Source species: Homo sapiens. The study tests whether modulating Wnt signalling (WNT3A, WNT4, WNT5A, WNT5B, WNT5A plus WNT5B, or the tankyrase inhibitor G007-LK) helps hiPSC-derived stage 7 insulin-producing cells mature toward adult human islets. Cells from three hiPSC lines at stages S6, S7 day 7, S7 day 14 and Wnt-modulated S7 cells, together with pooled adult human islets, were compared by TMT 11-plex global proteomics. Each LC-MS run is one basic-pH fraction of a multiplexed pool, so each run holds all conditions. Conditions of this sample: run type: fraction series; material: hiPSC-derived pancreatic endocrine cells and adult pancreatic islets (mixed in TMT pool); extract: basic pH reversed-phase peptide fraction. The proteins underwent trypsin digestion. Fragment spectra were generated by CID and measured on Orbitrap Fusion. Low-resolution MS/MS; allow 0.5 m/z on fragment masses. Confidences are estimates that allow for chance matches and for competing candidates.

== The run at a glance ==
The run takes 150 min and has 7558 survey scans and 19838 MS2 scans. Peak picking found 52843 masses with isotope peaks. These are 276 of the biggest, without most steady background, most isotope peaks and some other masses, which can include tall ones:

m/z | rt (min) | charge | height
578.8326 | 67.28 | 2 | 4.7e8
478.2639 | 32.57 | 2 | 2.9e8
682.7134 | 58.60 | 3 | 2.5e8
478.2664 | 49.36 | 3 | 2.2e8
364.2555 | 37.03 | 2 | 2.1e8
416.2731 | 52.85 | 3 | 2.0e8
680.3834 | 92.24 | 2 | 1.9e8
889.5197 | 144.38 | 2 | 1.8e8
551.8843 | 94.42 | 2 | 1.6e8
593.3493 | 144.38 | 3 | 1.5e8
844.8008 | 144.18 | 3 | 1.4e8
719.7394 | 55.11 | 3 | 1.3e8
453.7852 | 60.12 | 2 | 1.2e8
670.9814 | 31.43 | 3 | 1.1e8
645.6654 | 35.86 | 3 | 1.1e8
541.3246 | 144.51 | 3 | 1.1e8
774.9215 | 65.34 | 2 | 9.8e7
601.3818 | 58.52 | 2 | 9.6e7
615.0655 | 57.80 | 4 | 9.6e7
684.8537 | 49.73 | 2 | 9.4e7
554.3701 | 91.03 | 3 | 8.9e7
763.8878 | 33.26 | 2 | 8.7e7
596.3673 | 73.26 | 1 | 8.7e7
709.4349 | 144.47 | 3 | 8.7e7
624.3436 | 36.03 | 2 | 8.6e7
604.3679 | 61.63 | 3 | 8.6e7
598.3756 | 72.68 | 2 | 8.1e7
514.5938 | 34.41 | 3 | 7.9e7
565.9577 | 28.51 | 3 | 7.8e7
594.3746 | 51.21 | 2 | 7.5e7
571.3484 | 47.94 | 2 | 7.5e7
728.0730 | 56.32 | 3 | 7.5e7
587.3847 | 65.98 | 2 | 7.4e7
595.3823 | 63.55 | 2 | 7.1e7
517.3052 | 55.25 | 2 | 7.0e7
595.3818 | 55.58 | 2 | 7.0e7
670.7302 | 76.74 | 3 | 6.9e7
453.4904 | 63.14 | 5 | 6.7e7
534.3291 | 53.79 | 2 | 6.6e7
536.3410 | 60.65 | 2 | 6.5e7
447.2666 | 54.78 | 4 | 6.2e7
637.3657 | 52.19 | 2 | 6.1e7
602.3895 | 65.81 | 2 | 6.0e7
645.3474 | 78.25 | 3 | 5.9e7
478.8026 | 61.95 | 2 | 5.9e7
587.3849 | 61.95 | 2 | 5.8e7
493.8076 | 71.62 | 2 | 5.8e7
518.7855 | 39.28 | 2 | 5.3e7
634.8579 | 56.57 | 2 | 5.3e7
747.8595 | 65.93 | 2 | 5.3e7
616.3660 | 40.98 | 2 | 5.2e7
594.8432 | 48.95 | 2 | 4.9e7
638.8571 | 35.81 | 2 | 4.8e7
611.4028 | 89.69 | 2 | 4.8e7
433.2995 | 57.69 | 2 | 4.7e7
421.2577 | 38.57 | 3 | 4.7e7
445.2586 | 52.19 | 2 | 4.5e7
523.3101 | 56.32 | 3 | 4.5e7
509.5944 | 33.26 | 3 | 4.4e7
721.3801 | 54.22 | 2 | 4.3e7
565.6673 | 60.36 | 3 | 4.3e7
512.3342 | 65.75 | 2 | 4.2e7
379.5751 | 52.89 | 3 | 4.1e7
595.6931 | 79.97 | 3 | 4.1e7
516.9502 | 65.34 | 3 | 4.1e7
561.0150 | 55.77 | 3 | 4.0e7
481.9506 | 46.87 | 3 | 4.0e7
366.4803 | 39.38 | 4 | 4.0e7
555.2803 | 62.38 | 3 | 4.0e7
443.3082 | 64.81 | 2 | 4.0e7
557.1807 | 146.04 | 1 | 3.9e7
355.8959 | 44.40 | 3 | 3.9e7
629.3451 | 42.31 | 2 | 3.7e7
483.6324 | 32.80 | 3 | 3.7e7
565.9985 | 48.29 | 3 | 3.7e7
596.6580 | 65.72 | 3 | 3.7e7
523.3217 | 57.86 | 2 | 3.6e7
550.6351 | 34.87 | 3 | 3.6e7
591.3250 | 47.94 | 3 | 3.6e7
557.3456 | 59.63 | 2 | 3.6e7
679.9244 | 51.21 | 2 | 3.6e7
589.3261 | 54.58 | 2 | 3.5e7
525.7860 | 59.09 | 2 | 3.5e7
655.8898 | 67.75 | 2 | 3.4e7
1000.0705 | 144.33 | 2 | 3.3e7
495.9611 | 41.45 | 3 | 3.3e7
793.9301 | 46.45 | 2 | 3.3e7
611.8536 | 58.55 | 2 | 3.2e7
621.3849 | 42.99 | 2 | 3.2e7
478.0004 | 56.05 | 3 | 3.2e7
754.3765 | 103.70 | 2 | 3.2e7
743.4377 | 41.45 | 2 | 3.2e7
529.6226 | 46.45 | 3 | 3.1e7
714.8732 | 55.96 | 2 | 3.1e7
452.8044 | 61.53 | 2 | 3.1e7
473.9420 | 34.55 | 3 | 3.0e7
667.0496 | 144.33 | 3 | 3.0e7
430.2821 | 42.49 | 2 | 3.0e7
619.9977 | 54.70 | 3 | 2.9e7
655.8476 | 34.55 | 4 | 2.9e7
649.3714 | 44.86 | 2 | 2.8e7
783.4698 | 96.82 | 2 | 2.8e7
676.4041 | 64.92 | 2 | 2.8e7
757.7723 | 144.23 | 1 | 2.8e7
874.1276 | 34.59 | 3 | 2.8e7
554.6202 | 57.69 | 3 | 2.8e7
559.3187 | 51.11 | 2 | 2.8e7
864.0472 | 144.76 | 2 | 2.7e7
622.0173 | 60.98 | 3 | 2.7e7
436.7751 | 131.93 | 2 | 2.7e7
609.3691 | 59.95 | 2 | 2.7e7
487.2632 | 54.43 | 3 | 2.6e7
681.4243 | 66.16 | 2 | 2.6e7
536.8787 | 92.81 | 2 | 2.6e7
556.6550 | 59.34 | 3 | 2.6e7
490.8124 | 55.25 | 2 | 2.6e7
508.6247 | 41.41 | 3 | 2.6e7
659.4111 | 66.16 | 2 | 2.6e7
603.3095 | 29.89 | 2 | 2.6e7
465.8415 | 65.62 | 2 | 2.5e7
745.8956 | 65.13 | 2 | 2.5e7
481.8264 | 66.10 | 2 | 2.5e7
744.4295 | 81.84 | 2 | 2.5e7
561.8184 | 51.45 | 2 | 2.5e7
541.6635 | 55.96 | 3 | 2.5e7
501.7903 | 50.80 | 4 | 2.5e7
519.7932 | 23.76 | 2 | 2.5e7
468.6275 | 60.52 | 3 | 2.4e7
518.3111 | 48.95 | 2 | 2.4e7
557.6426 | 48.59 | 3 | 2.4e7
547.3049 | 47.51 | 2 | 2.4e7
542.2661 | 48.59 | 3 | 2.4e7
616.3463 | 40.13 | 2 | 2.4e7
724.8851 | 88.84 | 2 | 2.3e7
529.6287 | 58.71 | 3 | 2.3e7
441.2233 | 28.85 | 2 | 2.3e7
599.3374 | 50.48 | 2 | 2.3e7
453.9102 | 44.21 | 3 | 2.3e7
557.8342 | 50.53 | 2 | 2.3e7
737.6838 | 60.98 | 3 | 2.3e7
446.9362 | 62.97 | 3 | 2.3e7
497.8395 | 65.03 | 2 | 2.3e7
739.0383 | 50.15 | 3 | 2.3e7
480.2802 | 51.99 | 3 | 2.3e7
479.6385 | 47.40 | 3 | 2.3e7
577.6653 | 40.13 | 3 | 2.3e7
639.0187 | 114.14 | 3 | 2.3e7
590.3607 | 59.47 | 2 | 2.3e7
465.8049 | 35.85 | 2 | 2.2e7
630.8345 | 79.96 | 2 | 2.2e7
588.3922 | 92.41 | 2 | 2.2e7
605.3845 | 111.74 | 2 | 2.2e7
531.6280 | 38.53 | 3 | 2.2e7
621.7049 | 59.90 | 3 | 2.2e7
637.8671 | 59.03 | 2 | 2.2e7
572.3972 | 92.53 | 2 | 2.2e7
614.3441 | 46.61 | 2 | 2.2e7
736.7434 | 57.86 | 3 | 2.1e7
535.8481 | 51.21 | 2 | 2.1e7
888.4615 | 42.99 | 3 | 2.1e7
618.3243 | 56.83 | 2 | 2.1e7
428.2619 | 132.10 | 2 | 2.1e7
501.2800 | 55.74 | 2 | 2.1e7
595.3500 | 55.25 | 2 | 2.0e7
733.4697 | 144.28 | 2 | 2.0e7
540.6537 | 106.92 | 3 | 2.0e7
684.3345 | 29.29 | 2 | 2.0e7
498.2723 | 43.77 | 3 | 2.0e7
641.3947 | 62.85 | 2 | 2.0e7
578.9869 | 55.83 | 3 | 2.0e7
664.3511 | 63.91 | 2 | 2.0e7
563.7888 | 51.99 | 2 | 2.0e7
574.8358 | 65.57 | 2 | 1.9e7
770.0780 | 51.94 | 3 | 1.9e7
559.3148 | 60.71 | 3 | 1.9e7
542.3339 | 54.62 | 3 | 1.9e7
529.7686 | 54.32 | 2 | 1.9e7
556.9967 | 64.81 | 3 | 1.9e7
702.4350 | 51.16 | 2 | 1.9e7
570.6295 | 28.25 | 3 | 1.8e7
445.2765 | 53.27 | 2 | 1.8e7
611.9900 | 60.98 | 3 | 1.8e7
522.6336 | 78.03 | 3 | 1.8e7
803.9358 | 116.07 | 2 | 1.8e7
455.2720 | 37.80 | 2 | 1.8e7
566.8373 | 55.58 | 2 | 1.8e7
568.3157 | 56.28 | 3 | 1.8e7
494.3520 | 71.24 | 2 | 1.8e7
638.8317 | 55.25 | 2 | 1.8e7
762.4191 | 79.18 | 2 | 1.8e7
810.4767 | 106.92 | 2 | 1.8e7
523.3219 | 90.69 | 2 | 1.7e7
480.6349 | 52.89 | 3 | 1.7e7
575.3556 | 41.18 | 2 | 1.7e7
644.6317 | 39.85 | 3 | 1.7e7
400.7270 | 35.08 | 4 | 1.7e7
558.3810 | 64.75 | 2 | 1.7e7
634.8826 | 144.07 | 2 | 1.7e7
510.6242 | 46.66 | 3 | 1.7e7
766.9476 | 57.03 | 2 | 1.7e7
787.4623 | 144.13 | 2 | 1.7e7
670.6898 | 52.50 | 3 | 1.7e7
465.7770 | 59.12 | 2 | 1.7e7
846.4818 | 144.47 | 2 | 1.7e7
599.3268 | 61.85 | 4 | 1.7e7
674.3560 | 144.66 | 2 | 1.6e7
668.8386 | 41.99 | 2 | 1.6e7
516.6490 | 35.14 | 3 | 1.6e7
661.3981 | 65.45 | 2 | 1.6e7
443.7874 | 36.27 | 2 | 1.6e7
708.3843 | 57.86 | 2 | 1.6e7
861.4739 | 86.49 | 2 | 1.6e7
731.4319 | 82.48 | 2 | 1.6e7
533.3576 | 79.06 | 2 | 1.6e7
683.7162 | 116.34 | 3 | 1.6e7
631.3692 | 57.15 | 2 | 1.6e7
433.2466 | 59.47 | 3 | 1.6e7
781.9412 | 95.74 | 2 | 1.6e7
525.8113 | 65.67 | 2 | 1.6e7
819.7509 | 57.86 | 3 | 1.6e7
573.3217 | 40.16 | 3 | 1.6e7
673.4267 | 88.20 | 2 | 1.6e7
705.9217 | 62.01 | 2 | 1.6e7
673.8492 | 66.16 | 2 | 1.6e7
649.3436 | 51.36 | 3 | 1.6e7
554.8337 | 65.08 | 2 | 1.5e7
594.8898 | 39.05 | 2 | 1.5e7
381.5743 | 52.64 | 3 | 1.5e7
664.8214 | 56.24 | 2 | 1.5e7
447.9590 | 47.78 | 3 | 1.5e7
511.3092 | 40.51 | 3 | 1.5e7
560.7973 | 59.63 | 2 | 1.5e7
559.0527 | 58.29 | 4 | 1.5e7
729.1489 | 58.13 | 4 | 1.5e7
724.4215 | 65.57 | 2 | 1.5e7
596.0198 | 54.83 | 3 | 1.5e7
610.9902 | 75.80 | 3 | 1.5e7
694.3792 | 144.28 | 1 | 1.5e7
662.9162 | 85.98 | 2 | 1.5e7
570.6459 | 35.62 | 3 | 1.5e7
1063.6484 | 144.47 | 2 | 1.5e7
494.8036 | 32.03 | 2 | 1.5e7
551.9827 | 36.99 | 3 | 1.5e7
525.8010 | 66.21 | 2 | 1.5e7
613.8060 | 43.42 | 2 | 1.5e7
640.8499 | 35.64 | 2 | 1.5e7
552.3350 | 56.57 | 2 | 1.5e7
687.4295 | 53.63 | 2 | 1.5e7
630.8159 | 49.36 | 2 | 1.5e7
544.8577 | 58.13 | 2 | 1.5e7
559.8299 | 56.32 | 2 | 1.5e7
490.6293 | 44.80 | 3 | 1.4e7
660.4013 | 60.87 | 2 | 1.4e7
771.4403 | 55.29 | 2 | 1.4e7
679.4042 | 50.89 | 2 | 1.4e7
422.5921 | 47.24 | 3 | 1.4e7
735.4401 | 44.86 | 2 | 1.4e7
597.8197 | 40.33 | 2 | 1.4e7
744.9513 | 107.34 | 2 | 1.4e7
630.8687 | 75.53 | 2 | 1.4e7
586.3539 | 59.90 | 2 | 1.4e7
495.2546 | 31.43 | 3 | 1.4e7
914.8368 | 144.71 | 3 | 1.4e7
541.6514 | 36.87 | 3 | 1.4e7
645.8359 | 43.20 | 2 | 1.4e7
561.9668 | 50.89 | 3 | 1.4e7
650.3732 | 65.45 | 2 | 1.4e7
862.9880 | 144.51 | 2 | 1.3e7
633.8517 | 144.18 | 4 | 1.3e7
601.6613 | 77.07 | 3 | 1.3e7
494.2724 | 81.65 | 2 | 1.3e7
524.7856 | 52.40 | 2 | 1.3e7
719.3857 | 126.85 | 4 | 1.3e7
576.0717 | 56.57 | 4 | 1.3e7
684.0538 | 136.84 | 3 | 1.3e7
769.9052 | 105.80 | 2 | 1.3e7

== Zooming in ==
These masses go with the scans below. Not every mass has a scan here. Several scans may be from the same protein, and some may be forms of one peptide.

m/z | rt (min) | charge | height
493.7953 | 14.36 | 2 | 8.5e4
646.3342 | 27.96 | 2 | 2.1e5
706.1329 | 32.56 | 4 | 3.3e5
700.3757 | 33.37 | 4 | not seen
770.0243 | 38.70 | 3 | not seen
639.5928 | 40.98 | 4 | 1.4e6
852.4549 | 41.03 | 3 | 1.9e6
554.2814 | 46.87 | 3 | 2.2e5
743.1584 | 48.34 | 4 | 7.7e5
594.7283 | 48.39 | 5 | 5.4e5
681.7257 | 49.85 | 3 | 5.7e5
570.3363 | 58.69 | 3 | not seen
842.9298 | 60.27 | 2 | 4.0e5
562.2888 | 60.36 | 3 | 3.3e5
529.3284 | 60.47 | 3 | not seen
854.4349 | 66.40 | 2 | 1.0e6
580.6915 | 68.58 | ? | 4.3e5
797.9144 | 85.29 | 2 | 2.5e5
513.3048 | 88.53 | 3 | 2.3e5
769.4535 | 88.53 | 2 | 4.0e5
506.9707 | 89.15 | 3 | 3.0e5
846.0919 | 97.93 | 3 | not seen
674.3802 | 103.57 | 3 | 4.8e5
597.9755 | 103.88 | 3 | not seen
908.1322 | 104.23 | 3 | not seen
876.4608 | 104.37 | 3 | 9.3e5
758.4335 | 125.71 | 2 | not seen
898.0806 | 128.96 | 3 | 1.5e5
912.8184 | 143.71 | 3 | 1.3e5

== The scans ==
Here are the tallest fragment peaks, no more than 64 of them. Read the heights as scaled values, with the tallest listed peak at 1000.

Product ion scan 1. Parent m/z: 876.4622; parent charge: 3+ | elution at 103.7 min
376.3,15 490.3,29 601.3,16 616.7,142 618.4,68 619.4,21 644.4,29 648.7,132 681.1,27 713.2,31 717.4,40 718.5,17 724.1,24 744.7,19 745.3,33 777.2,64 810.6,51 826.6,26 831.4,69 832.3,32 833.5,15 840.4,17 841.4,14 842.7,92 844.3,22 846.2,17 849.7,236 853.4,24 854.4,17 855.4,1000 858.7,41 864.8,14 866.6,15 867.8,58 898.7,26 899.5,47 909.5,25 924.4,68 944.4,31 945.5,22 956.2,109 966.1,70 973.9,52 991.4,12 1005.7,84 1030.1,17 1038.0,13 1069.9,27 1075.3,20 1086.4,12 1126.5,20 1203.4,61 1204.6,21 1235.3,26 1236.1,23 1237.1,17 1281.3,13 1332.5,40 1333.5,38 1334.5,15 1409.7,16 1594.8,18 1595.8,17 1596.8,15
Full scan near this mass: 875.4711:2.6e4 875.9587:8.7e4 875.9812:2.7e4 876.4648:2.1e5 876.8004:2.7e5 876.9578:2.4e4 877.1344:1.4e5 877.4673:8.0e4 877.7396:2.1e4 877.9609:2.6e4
Fragment ions: y2 +NK(+229.16) 490.3; y3 +Q 618.4; y4 +V 717.4; y5 +N 831.4; y6 +L 944.4; y8 +QM 1203.4; y9 +E 1332.5; b7^2 648.7; b10^2 +EQM 842.7; b12^2 +LN 956.2; b13^2 +V 1005.7; b15^2 +QN 1126.5; a4 924.4; y3 13C 619.4; y4 13C 718.5; y5 13C 832.3; y6 13C 945.5; y8 13C 1204.6; y9 13C 1333.5
Sequence: (+229.16)-MSM(+15.99)K(+229.16)EVDEQMLNVQNK(+229.16), probability 0.60; alternatively (+229.16)-M(+15.99)SMK(+229.16)EVDEQMLNVQNK(+229.16), probability 0.40

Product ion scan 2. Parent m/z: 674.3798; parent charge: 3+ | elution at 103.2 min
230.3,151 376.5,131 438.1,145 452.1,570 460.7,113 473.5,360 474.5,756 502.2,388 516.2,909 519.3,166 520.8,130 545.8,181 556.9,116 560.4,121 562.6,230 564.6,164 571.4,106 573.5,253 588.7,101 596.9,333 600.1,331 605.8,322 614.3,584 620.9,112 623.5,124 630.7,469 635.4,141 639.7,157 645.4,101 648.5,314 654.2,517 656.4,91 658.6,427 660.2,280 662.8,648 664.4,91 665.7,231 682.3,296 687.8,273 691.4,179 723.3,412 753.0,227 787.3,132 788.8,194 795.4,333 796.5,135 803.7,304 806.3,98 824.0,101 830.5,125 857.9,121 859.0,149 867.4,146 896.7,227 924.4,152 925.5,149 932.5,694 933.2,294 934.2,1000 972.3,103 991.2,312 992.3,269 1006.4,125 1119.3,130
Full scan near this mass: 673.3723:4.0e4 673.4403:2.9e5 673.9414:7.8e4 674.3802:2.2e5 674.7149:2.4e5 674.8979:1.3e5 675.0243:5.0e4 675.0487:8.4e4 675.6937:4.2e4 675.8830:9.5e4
Fragment ions: y6 648.5; y7 +F 795.4; y10^2 +QPV 560.4; y12^2 +K(+229.16)E 803.7; b4^2 452.1; b5^2 +Q 516.2; b6^2 +P 564.6; b7^2 +V 614.3; b8^2 +F 687.8; b9^2 +A 723.3; b10^2 +M 788.8; b12^2 +TG 867.4; b13^2 +L 924.4; y7 13C 796.5
Sequence: (+229.16)-GEK(+229.16)EQPVFAMTGLR, probability 0.99

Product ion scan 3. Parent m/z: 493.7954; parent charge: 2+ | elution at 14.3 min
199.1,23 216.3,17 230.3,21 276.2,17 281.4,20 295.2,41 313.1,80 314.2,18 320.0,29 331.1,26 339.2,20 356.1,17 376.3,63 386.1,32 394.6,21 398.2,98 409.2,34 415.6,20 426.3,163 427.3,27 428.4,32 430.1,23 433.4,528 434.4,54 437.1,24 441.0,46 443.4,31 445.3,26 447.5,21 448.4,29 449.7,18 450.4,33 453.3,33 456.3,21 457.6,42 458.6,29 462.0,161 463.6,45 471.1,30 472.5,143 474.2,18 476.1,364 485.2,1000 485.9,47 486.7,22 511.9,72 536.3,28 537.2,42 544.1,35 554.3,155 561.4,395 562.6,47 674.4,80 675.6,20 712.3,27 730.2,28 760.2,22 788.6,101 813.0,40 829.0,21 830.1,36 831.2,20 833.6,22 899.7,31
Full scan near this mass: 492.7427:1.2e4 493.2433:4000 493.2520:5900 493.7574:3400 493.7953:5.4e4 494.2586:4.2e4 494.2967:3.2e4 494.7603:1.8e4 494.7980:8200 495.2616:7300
Fragment ions: y4 462.0; y5 +V 561.4; b2 +(+229.16)-VP 426.3; a2 398.2; prec-H2O^2 485.2; b2 13C 427.3
Sequence: (+229.16)-VPVTDAR, probability 0.50; alternatively (+229.16)-PVVTDAR, probability 0.10; alternatively other, probability 0.40

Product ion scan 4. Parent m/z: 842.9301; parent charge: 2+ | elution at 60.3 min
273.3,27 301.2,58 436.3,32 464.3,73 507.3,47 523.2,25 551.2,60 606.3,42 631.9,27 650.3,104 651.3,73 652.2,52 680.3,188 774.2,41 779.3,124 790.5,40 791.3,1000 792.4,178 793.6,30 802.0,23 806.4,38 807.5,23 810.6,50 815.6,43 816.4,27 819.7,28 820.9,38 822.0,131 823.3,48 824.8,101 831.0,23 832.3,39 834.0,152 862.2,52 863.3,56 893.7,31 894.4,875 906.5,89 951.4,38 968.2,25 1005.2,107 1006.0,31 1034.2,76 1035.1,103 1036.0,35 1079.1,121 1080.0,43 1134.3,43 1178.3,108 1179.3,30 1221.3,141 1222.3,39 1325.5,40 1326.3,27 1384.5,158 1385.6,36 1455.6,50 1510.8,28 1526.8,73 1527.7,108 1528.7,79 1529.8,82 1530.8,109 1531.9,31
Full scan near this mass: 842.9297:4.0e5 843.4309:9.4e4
Fragment ions: y4 507.3; y5 +V 606.3; y7 +GQ 791.3; y8 +D 906.5; y9 +V 1005.2; y11 +SE 1221.3; y12 +Y 1384.5; b1 +(+229.16)-A 301.2; b2 +Y 464.3; b3 +S 551.2; b4 +E 680.3; b5 +V 779.3; b6 +D 894.4; b7 +G 951.4; b8 +Q 1079.1; b9 +V 1178.3; b10 +F 1325.5; b12 +QG 1510.8; y7-NH3 774.2; a1 273.3; a2 436.3; a3 523.2; prec-H2O^2 834.0; y7 13C 792.4; b8 13C 1080.0; b9 13C 1179.3; y11 13C 1222.3; b10 13C 1326.3; y12 13C 1385.6
Sequence: (+229.16)-AYSEVDGQVFQGR, probability 0.99

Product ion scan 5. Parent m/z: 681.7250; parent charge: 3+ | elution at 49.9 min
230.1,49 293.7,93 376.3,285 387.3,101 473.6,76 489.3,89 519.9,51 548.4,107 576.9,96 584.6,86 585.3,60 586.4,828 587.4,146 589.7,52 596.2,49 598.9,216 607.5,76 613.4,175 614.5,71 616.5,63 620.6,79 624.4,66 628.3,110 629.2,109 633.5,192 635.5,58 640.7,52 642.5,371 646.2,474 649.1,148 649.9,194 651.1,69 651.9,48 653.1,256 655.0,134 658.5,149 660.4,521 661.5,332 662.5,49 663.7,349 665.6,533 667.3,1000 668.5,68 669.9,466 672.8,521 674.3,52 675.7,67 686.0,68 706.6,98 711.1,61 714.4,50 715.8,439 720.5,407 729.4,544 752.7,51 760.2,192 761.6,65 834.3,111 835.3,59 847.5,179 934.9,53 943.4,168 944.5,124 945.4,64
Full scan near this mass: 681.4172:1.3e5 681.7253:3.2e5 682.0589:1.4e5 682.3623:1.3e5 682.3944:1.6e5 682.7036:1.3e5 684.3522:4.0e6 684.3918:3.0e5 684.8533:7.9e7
Fragment ions: y1 +K(+229.16) 376.3; y2 +I 489.3; y3 +P 586.4; y3^2 293.7; y6 +SSS 847.5; y12^2 667.3; y13^2 +P 715.8; b3 +(+229.16)-RIN 613.4; b8^2 519.9; b9^2 +G 548.4; b10^2 +T 598.9; b11^2 +S 642.5; b12^2 +S 686.0; b13^2 +S 729.4; b15^2 +PI 834.3; y12-H2O^2 658.5; b11-H2O^2 633.5; b13-H2O^2 720.5; a3 585.3; y3 13C 587.4; b3 13C 614.5
Sequence: (+229.16)-RINPPSSGGTSSSPIK(+229.16), probability 0.99

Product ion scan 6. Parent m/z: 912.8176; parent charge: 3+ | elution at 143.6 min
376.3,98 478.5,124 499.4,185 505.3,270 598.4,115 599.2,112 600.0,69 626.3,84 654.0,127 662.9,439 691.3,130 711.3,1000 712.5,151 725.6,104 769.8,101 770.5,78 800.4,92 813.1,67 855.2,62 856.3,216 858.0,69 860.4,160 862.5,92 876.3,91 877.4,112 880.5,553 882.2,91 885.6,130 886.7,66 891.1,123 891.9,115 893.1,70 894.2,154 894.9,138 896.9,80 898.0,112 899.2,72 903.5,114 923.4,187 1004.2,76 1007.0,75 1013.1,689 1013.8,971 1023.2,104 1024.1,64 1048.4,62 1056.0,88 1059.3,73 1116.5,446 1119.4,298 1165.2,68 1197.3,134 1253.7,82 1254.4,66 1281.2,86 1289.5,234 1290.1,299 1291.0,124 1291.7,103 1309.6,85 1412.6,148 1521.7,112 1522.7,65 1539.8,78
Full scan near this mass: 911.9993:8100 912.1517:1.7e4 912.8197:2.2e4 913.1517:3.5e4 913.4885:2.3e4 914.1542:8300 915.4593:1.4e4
Fragment ions: y13^2 813.1; y14^2 +Y 894.9; b5 800.4; b15^2 1023.2; y14-H2O^2 885.6; y12^2 or b11^2 769.8
Sequence: (+229.16)-LTLENFYSNLILQHEERETR picked at isotope +2, probability 0.35; alternatively (+229.16)-LTLENFYSN(+0.98)LILQHEERETR picked at isotope +1, probability 0.35; alternatively (+229.16)-LTLENFYSNLILQ(+0.98)HEERETR picked at isotope +1, probability 0.05; alternatively other, probability 0.25

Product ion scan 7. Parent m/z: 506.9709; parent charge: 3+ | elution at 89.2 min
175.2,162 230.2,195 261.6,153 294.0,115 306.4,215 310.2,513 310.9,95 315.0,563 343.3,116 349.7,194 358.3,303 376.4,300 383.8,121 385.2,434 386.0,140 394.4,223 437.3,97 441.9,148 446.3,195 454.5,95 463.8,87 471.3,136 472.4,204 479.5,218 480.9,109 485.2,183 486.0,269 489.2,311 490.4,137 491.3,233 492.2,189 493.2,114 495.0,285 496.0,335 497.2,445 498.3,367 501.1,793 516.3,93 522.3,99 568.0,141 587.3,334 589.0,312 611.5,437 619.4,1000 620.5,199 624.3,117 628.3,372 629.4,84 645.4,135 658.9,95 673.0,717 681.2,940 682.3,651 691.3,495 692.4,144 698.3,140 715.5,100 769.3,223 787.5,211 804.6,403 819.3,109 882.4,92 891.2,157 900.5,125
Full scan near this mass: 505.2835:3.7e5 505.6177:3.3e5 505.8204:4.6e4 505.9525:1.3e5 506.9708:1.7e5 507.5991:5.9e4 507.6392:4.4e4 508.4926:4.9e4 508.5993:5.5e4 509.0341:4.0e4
Fragment ions: y1 +R 175.2; y3 +LP 385.2; y4 +H 522.3; y5 +P 619.4; y5^2 310.2; y7 +SL 819.3; b3 +(+229.16)-SQA 516.3; b4 +A 587.3; b6 +LS 787.5; b6^2 394.4; b7 +L 900.5; b9^2 +PH 568.0; b10^2 +L 624.3; b11^2 +P 673.0; b7-H2O^2 441.9; b8-H2O^2 490.4; prec-H2O^3 501.1; y3 13C 386.0; y5 13C 620.5
Sequence: (+229.16)-SQAALSLPHLPR, probability 0.95

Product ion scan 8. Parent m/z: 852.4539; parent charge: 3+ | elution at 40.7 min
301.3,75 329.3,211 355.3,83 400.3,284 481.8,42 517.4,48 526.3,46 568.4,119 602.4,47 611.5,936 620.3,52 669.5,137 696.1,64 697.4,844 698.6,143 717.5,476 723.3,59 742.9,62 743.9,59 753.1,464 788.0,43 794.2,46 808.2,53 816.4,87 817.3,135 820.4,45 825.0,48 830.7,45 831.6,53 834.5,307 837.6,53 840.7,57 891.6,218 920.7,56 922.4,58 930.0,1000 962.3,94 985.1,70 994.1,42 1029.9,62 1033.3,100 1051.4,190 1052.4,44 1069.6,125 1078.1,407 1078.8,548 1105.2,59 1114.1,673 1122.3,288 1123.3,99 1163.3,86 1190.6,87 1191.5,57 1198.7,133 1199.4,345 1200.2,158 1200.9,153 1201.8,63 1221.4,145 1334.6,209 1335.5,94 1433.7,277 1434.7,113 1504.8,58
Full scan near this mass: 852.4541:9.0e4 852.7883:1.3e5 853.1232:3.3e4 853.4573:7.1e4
Fragment ions: y6 834.5; y7 +G 891.6; y8 +A 962.3; y8^2 481.8; y9^2 +A 517.4; y11 +ST 1221.4; y11^2 611.5; y13 +PD 1433.7; y13^2 717.5; y14 +A 1504.8; y14^2 753.1; y17^2 +PQE 930.0; y19^2 +AE 1029.9; y20^2 +P 1078.8; y21^2 +A 1114.1; b1 +(+229.16)-V 329.3; b2 +A 400.3; b4 +PA 568.4; b5 +E 697.4; b7 +PQ 922.4; b8 +E 1051.4; b9 +A 1122.3; b11 +PD 1334.6; y6-H2O 816.4; y20-H2O^2 1069.6; y21-H2O^2 1105.2; a1 301.3; y15^2 or y6-NH3 817.3; b8 13C 1052.4; b9 13C 1123.3; b11 13C 1335.5; y13 13C 1434.7
Sequence: (+229.16)-VAPAEPQEAPDSTAAGGSASK(+229.16)R, probability 0.99

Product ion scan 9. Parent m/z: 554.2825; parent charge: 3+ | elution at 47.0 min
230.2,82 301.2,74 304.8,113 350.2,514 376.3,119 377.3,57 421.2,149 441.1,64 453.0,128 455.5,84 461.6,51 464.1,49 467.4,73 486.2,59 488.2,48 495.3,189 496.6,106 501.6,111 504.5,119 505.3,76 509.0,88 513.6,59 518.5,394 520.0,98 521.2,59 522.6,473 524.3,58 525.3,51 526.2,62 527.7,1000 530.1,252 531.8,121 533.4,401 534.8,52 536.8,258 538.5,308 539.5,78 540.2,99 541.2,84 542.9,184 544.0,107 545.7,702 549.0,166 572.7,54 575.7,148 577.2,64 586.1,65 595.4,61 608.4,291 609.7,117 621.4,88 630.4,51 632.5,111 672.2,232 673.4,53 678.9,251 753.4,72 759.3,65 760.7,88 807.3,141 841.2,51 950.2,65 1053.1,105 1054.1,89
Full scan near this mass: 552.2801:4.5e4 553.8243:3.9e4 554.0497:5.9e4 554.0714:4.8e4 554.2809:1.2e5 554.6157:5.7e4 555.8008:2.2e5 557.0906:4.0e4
Fragment ions: y3 +C(+57.02)ER 464.1; y4 +L 577.2; y6^2 +TY 421.2; y8^2 +PD 527.7; b2 +(+229.16)-QH 495.3; b3 +I 608.4; b3^2 304.8; b6^2 +PDT 461.6; b7^2 +Y 542.9; a2 467.4
Sequence: (+229.16)-QHIPDTYLC(+57.02)ER, probability 0.95

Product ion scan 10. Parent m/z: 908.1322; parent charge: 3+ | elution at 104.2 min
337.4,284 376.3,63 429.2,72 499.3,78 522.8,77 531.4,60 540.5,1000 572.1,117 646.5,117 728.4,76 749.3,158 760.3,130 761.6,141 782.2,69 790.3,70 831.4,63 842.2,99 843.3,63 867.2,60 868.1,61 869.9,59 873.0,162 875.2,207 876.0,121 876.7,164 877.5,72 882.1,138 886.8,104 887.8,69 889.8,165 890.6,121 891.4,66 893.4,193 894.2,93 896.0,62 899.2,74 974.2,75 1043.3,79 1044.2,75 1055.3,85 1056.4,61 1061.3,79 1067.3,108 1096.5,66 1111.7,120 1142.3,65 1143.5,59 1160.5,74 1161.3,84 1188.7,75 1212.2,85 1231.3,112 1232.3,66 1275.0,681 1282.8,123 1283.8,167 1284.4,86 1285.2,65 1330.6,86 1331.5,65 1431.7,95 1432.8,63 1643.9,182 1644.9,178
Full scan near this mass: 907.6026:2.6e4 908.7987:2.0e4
Fragment ions: y10^2 540.5; y12^2 +PD 646.5; y16^2 831.4; y22^2 1111.7; y23^2 +V 1161.3; b7 875.2; b8 +V 974.2; b10 +SV 1160.5; b11 +A 1231.3; b12 +V 1330.6; b13 +T 1431.7; b22^2 1188.7; b24^2 +GD 1275.0; b9-H2O 1043.3; b10-H2O 1142.3; y8-NH3 or b16-H2O^2 842.2; b11 13C 1232.3; b12 13C 1331.5; b13 13C 1432.8
Sequence: (+229.16)-ATVGSTEVSVAVTPDGYADAVRGDR, probability 0.99

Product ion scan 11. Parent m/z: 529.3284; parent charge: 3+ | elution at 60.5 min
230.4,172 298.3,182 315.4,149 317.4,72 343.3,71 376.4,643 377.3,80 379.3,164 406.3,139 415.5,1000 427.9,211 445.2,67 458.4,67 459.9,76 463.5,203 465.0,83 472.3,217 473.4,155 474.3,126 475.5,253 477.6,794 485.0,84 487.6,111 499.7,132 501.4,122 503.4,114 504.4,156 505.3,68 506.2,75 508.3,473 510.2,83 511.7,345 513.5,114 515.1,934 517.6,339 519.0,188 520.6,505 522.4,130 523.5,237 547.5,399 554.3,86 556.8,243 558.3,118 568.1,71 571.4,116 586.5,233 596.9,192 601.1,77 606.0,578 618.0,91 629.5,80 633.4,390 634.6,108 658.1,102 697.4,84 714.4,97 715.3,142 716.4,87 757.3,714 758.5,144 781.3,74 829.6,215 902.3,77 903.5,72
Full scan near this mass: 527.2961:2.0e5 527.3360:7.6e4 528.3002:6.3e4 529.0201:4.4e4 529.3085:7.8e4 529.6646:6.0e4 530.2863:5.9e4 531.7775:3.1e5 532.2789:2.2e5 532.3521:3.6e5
Fragment ions: y1 +K(+229.16) 376.4; y2 +V 475.5; y4 +TG 633.4; y6 +PV 829.6; y6^2 415.5; y8^2 +AQ 515.1; b3 +(+229.16)-SLQ 558.3; b4 +A 629.5; b5 +Q 757.3; b5^2 379.3; b6^2 +P 427.9; b7^2 +V 477.6; b10^2 +TGV 606.0; y2-NH3 458.4; b8-H2O^2 519.0; b9-H2O^2 547.5; prec-H2O^3 523.5; y1 13C 377.3; b5 13C 758.5
Sequence: (+229.16)-SLQAQPVTGVK(+229.16), probability 0.99

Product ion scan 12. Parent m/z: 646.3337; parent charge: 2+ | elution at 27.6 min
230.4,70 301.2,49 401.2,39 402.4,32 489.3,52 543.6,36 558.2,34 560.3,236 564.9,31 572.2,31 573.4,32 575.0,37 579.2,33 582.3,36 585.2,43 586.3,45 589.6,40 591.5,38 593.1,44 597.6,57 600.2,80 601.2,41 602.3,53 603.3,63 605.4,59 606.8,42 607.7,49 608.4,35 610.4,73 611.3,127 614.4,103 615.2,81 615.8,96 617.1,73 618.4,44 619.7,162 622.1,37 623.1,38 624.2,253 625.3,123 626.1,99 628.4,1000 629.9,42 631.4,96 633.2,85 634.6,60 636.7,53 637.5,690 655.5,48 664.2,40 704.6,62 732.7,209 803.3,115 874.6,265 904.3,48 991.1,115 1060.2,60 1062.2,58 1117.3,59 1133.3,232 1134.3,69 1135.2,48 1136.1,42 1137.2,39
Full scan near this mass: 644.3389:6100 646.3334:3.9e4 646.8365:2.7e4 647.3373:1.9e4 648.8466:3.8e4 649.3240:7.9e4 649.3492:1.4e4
Fragment ions: y5 560.3; y8 +TNE 904.3; b1 +(+229.16)-A 301.2; b4 +STN 603.3; b7 +EAA 874.6; y3-NH3 401.2; b4-H2O 585.2; b4-NH3 586.3; y7 or b6 803.3; prec-H2O^2 637.5
Sequence: (+229.16)-ASTNEAAWGR, probability 0.99

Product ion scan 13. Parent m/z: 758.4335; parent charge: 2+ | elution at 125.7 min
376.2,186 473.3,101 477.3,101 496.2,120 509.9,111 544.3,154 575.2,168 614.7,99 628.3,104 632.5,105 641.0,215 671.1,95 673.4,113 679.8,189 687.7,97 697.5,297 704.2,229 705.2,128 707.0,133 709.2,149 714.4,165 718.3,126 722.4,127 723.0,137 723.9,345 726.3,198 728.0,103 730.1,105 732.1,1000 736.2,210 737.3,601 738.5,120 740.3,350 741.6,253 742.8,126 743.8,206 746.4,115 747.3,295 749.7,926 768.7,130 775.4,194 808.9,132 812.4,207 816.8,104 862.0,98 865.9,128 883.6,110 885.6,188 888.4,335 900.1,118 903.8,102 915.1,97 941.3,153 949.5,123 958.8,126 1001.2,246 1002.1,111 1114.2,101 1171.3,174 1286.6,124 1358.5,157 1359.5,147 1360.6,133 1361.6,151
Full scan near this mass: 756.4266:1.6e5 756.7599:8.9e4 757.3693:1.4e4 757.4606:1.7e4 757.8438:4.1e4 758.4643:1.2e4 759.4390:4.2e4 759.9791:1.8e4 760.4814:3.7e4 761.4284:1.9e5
Fragment ions: y5 628.3; y7 +AL 812.4; y8 +E 941.3; b3 +(+229.16)-DTE 575.2; b4 +E 704.2; b5 +A 775.4; b6 +L 888.4; prec-H2O^2 749.7; b4 13C 705.2
Sequence: (+229.16)-DTEEALLINLR, probability 0.99

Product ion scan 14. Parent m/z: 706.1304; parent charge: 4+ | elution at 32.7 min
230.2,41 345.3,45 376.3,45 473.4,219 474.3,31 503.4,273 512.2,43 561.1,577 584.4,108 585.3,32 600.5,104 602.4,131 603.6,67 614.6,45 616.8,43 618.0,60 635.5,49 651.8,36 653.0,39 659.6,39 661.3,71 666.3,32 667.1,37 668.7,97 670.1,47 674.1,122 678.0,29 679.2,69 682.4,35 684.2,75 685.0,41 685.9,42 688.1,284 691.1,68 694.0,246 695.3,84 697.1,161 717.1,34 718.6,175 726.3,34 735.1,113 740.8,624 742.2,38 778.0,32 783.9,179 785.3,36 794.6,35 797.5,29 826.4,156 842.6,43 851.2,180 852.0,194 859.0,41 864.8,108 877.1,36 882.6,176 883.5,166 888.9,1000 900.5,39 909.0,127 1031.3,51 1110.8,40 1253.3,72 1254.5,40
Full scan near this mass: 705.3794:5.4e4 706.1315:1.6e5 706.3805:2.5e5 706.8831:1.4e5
Fragment ions: y1 +K(+229.16) 376.3; y2 +P 473.4; y3 +E 602.4; y9^2 694.0; y11^2 +SN 794.6; y13^2 +DN 909.0; y17^3 826.4; b1 +(+229.16)-D 345.3; b5^2 503.4; b6^2 +D 561.1; b7^2 +N 618.0; b8^2 +S 661.3; b9^2 +N 718.6; b13^3 668.7; b15^2 +TD 1110.8; b15^3 740.8; b16^3 +E 783.9; y3-H2O 584.4; y13-H2O^3 600.5; y2 13C 474.3
Sequence: (+229.16)-DSTK(+229.16)DDNSNPGGK(+229.16)TDEPK(+229.16), probability 0.99

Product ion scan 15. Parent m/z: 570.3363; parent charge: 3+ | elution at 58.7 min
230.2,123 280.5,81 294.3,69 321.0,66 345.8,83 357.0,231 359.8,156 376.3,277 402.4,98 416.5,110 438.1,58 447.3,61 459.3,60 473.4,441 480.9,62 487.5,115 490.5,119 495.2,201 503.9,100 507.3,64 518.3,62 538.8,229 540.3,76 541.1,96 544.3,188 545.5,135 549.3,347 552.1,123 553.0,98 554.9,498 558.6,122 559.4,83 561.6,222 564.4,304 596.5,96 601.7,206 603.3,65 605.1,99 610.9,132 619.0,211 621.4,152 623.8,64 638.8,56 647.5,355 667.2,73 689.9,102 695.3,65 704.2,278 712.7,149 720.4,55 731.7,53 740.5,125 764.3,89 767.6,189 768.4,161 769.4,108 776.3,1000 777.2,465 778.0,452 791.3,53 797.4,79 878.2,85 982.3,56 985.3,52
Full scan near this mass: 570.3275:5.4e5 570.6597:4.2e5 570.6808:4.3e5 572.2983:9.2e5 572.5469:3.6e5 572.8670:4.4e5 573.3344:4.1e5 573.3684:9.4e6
Fragment ions: y6 764.3; b1^2 +(+229.16)-K(+229.16) 294.3; b2^2 +M 359.8; b5^2 +LNY 554.9; b6^2 +Q 619.0; b7^2 +G 647.5; b8^2 +L 704.2; b9^2 +Q 768.4; b3^2 or y3 416.5; y4 or b4^2 473.4; prec-H2O^3 564.4
Sequence: (+229.16)-K(+229.16)MLNYQGLQR, probability 0.99

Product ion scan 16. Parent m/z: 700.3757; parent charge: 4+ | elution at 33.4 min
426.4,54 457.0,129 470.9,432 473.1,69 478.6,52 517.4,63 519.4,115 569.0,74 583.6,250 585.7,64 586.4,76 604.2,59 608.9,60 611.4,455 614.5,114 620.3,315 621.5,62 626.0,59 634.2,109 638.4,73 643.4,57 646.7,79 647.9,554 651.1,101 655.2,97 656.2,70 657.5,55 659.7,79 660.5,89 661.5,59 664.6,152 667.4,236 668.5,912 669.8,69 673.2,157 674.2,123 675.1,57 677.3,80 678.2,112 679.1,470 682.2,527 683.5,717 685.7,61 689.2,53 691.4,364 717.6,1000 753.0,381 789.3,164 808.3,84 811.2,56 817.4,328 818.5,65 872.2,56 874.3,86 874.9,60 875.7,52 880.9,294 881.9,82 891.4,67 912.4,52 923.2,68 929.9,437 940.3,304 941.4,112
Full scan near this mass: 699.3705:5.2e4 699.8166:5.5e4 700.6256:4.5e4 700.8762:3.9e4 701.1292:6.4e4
Relative to scan 8, the neutral mass is about 243.13 Da heavier. Recurring here: that scan's y7, y11^2, y13^2, y14^2 and y17^2. Shifted by that mass: that scan's b2 to 643.4 (b4 here).
Fragment ions: y7 891.4; y11^2 611.4; y13^2 +PD 717.6; y14^2 +A 753.0; y15^2 +E 817.4; y17^2 +PQ 929.9; y17^3 620.3; b4 643.4; b7^2 +PAE 470.9; b8^2 +P 519.4; b9^2 +Q 583.6; b10^2 +E 647.9; b11^2 +A 683.5; b13^2 +PD 789.3
Sequence: (+229.16)-SRVAPAEPQEAPDSTAAGGSASK(+229.16)R, probability 0.99

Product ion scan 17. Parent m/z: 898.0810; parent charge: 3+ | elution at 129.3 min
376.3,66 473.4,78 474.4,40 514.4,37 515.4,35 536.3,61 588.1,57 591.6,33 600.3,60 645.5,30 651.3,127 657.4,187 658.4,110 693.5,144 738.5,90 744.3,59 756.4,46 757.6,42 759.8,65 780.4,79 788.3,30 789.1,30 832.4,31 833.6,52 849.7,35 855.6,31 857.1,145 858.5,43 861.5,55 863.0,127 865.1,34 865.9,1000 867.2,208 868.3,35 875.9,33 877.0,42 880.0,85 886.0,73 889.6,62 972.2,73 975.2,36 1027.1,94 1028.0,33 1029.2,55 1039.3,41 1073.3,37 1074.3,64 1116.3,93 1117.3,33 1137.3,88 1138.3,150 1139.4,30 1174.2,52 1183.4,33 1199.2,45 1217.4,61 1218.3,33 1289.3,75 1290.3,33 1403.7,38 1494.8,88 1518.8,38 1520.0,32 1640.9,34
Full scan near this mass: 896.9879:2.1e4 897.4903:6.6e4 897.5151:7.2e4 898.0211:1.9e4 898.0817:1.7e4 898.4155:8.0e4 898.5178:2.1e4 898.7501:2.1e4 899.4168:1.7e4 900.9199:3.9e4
Fragment ions: y2 +C(+57.02)K(+229.16) 536.3; y3 +D 651.3; y5 +SE 867.2; y6 +C(+57.02) 1027.1; y7 +F 1174.2; y8 +D 1289.3; y9^2 +W 738.5; y11^2 +ST 832.4; b5 744.3; b6 +L 857.1; b7 +D 972.2; b9 +GS 1116.3; b10 +T 1217.4; b11 +W 1403.7; b12^2 +D 759.8; y5 13C 868.3; y6 13C 1028.0; b9 13C 1117.3; b10 13C 1218.3; y8 13C 1290.3
Sequence: (+229.16)-GVTEQLDGSTWDFC(+57.02)SEDC(+57.02)K(+229.16), probability 0.99

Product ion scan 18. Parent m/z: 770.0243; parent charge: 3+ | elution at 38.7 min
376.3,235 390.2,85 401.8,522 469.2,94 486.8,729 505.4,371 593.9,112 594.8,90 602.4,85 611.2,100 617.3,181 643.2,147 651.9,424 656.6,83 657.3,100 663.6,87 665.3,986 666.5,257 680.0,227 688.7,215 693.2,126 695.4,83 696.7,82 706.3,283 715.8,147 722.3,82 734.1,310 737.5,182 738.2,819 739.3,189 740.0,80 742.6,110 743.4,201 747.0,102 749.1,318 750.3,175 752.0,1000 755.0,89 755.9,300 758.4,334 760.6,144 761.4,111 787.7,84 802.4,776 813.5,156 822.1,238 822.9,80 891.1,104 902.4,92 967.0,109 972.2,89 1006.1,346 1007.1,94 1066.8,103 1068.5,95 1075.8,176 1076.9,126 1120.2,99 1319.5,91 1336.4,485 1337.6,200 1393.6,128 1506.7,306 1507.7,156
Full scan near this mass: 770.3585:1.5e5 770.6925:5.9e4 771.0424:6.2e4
Fragment ions: y1 +K(+229.16) 376.3; y2 +E 505.4; y3 +C(+57.02) 665.3; y4 +H 802.4; y4^2 401.8; y6^2 +GI 486.8; y9^2 +NTD 651.9; b1 +(+229.16)-C(+57.02) 390.2; b3 +LN 617.3; b8^2 611.2; b9 +D 1336.4; b10 +G 1393.6; b11 +I 1506.7; b13^2 +HC(+57.02) 902.4; b14^2 +E 967.0; b12-H2O^2 813.5; b11 13C 1507.7
Sequence: (+229.16)-C(+57.02)LNC(+57.02)NDNTDGIHC(+57.02)EK(+229.16), probability 0.99

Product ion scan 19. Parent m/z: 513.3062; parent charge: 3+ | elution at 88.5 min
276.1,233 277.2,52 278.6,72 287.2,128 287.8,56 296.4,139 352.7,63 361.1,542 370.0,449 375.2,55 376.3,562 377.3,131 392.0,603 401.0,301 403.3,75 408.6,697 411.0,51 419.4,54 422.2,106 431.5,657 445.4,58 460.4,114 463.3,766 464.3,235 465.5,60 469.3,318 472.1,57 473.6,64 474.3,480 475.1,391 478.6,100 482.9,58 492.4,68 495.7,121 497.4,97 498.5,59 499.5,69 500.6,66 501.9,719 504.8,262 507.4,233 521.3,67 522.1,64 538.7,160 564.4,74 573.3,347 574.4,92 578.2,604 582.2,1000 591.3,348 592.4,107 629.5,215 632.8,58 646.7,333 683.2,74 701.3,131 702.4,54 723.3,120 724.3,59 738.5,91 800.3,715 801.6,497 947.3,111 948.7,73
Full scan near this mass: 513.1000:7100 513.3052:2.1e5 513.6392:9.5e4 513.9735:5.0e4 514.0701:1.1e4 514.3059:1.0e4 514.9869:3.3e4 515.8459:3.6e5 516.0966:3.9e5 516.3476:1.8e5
Fragment ions: y1 +K(+229.16) 376.3; y2 +S 463.3; y3 +Q 591.3; y3^2 296.4; y4 +F 738.5; y4^2 370.0; y5^2 +V 419.4; b4 701.3; b5 +V 800.3; b5^2 401.0; b6^2 +F 474.3; b7^2 +Q 538.7; b5-H2O^2 392.0; prec-H2O^3 507.4; y1 13C 377.3; y2 13C 464.3; y3 13C 592.4; b4 13C 702.4
Sequence: (+229.16)-QELTVFQSK(+229.16), probability 0.99

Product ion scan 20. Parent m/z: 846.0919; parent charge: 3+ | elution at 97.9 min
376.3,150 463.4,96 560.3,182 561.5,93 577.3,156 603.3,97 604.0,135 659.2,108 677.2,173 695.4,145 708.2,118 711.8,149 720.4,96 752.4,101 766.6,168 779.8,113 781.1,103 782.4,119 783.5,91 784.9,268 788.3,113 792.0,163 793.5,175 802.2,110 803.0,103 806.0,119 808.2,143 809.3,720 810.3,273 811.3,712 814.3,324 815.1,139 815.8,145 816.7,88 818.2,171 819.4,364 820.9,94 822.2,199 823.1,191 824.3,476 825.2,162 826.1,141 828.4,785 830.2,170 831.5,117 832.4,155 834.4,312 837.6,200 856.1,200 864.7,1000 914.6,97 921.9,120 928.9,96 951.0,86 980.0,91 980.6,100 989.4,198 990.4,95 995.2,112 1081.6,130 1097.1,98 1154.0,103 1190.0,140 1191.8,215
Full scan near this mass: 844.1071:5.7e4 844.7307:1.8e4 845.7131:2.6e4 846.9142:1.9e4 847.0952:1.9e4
Fragment ions: y1 +K(+229.16) 376.3; y2 +S 463.4; y3 +N 577.3; y4 +M 708.2; y5 +N 822.2; y12^2 815.8; y13^2 +P 864.7; y17^2 1097.1; b4 695.4; b5 +N 809.3; b9^2 603.3; b11^2 +FS 720.4; b15^2 980.6; b4-H2O or b10^2 677.2; b5 13C 810.3
Sequence: (+229.16)-NLTHNPPSDFSFQNMNSK(+229.16), probability 0.99

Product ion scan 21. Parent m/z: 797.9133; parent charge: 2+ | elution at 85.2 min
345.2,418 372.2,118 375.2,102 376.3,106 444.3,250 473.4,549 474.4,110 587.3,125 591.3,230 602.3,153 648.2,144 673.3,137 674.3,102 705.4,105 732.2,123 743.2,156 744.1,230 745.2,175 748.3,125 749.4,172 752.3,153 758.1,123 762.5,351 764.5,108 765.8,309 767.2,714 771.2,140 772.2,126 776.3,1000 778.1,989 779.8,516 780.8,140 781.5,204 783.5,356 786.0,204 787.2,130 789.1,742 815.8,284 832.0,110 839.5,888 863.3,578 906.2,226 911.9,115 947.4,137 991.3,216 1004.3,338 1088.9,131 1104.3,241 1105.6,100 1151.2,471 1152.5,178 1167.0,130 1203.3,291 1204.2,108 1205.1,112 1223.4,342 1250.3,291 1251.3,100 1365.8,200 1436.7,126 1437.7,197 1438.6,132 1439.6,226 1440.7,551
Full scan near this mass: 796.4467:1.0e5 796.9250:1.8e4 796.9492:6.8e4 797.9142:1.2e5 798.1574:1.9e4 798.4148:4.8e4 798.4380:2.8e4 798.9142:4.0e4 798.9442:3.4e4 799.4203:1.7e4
Fragment ions: y6 732.2; y8 +TN 947.4; y9 +G 1004.3; y10 +F 1151.2; y11 +V 1250.3; b1 +(+229.16)-D 345.2; b2 +V 444.3; b3 +F 591.3; b4 +G 648.2; b5 +T 749.4; b6 +N 863.3; b7 +Q 991.3; b8 +L 1104.3; b9 +V 1203.3; prec-H2O^2 789.1; b9 13C 1204.2; y11 13C 1251.3
Sequence: (+229.16)-DVFGTNQLVGC(+57.02)R, probability 0.99

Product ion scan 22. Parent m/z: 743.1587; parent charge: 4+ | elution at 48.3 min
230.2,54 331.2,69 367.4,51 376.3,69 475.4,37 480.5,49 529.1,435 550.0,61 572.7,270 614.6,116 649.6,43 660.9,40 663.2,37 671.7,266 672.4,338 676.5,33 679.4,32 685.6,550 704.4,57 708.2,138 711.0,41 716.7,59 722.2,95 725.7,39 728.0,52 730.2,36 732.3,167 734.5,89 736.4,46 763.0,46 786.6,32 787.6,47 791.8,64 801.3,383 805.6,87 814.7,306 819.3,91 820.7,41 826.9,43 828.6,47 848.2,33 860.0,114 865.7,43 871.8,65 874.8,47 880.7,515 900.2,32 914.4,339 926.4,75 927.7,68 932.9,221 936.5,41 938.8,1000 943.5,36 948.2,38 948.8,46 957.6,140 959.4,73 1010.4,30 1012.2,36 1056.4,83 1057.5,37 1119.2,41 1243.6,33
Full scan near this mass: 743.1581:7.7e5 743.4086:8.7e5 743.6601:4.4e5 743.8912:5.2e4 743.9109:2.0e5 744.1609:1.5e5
Fragment ions: y1 +K(+229.16) 376.3; y5 1056.4; y5^2 529.1; y6^2 +S 572.7; y8^2 +PE 685.6; y10^2 +EE 814.7; y11^2 +D 871.8; y12^2 +E 936.5; y15^3 +PK(+229.16)E 819.3; y17^3 +PS 880.7; b1 +(+229.16)-T 331.2; b7^2 614.6; b8^2 +D 671.7; b9^2 +E 736.4; b10^2 +E 801.3; b12^2 +PE 914.4; b13^2 +S 957.6; b16^2 +PPE 1119.2; y10-H2O^2 805.6; y5 13C 1057.5
Sequence: (+229.16)-TPSPK(+229.16)EEDEEPESPPEK(+229.16)K(+229.16), probability 0.99

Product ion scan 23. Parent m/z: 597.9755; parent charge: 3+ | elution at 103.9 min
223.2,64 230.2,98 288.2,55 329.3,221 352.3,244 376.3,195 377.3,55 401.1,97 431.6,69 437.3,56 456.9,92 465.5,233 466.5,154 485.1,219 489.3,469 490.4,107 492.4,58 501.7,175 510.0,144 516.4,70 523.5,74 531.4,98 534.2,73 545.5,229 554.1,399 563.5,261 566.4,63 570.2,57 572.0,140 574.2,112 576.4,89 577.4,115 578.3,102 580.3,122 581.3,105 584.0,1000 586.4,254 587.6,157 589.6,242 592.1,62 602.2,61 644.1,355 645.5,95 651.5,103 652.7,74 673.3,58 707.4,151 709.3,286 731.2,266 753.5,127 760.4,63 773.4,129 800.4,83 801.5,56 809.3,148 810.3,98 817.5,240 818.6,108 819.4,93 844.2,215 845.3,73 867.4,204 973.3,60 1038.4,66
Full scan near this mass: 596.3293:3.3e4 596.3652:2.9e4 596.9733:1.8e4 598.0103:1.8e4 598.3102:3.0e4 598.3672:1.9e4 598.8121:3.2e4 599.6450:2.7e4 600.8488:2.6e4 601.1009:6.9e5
Fragment ions: y2 +IR 288.2; y4 +DL 516.4; y5 +Q 644.1; y6 +E 773.4; y10^2 574.2; b4 645.5; b5 +D 760.4; b13^2 809.3; b13-H2O^2 800.4; b2 or y3 401.1; prec-H2O^3 592.1
Sequence: (+229.16)-GNLMDTSAEQDLIR, probability 0.90

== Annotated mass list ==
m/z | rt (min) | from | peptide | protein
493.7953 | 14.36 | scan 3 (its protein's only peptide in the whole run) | (+229.16)-VPVTDAR (uncertain) | DUSP21, if the peptide is right (rests on one peptide)
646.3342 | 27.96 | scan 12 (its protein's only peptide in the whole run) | (+229.16)-ASTNEAAWGR | SLC2A13 (rests on one peptide)
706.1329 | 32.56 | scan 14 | (+229.16)-DSTK(+229.16)DDNSNPGGK(+229.16)TDEPK(+229.16) | SCG3
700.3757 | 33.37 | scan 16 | (+229.16)-SRVAPAEPQEAPDSTAAGGSASK(+229.16)R | TKFC
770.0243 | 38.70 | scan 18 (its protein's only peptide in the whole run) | (+229.16)-C(+57.02)LNC(+57.02)NDNTDGIHC(+57.02)EK(+229.16) | LAMC2 (rests on one peptide)
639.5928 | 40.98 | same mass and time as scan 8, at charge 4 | (+229.16)-VAPAEPQEAPDSTAAGGSASK(+229.16)R | TKFC
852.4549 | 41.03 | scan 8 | (+229.16)-VAPAEPQEAPDSTAAGGSASK(+229.16)R | TKFC
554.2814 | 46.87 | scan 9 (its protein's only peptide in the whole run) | (+229.16)-QHIPDTYLC(+57.02)ER | KMT2E (rests on one peptide)
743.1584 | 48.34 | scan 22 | (+229.16)-TPSPK(+229.16)EEDEEPESPPEK(+229.16)K(+229.16) | NUCKS1
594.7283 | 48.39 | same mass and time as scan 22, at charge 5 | (+229.16)-TPSPK(+229.16)EEDEEPESPPEK(+229.16)K(+229.16) | NUCKS1
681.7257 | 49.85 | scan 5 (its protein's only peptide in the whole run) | (+229.16)-RINPPSSGGTSSSPIK(+229.16) | POU2F1 (rests on one peptide)
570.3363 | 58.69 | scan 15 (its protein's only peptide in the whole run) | (+229.16)-K(+229.16)MLNYQGLQR | GALC (rests on one peptide)
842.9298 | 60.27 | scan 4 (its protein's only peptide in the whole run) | (+229.16)-AYSEVDGQVFQGR | RBM19 (rests on one peptide)
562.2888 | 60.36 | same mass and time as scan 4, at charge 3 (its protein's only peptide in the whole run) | (+229.16)-AYSEVDGQVFQGR | RBM19 (rests on one peptide)
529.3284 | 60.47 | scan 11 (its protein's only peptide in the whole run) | (+229.16)-SLQAQPVTGVK(+229.16) | ADGRA3 (rests on one peptide)
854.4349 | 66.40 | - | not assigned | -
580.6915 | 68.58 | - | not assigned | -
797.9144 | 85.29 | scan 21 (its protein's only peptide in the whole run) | (+229.16)-DVFGTNQLVGC(+57.02)R | CBLB (rests on one peptide)
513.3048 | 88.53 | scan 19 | (+229.16)-QELTVFQSK(+229.16) | TLN2
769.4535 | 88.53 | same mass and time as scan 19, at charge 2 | (+229.16)-QELTVFQSK(+229.16) | TLN2
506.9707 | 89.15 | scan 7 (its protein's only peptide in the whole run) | (+229.16)-SQAALSLPHLPR | C2CD4A (or a close relative) (rests on one peptide)
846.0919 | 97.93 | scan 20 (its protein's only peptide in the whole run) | (+229.16)-NLTHNPPSDFSFQNMNSK(+229.16) | STK38L (rests on one peptide)
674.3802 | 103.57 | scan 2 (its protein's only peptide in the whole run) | (+229.16)-GEK(+229.16)EQPVFAMTGLR | AGK (rests on one peptide)
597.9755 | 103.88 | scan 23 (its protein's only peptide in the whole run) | (+229.16)-GNLMDTSAEQDLIR | BBS2 (rests on one peptide)
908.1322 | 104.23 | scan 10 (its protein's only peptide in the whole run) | (+229.16)-ATVGSTEVSVAVTPDGYADAVRGDR | JMJD7 (or a close relative) (rests on one peptide)
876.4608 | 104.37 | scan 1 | (+229.16)-MSM(+15.99)K(+229.16)EVDEQMLNVQNK(+229.16) (site uncertain) | TUBB4B (or a close relative)
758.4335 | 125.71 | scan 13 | (+229.16)-DTEEALLINLR | RICTOR
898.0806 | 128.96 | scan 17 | (+229.16)-GVTEQLDGSTWDFC(+57.02)SEDC(+57.02)K(+229.16) | ZMYM3
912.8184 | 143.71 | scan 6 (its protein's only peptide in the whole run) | (+229.16)-LTLENFYSNLILQHEERETR picked at isotope +2 (only a guess) | STK38L, if the peptide is right (rests on one peptide)

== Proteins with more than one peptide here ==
- Scans 8 and 16: 2 peptides of Triokinase/FMN cyclase (TKFC, Q3LXA3). These scans cover residues 350-373 of its 575 residues.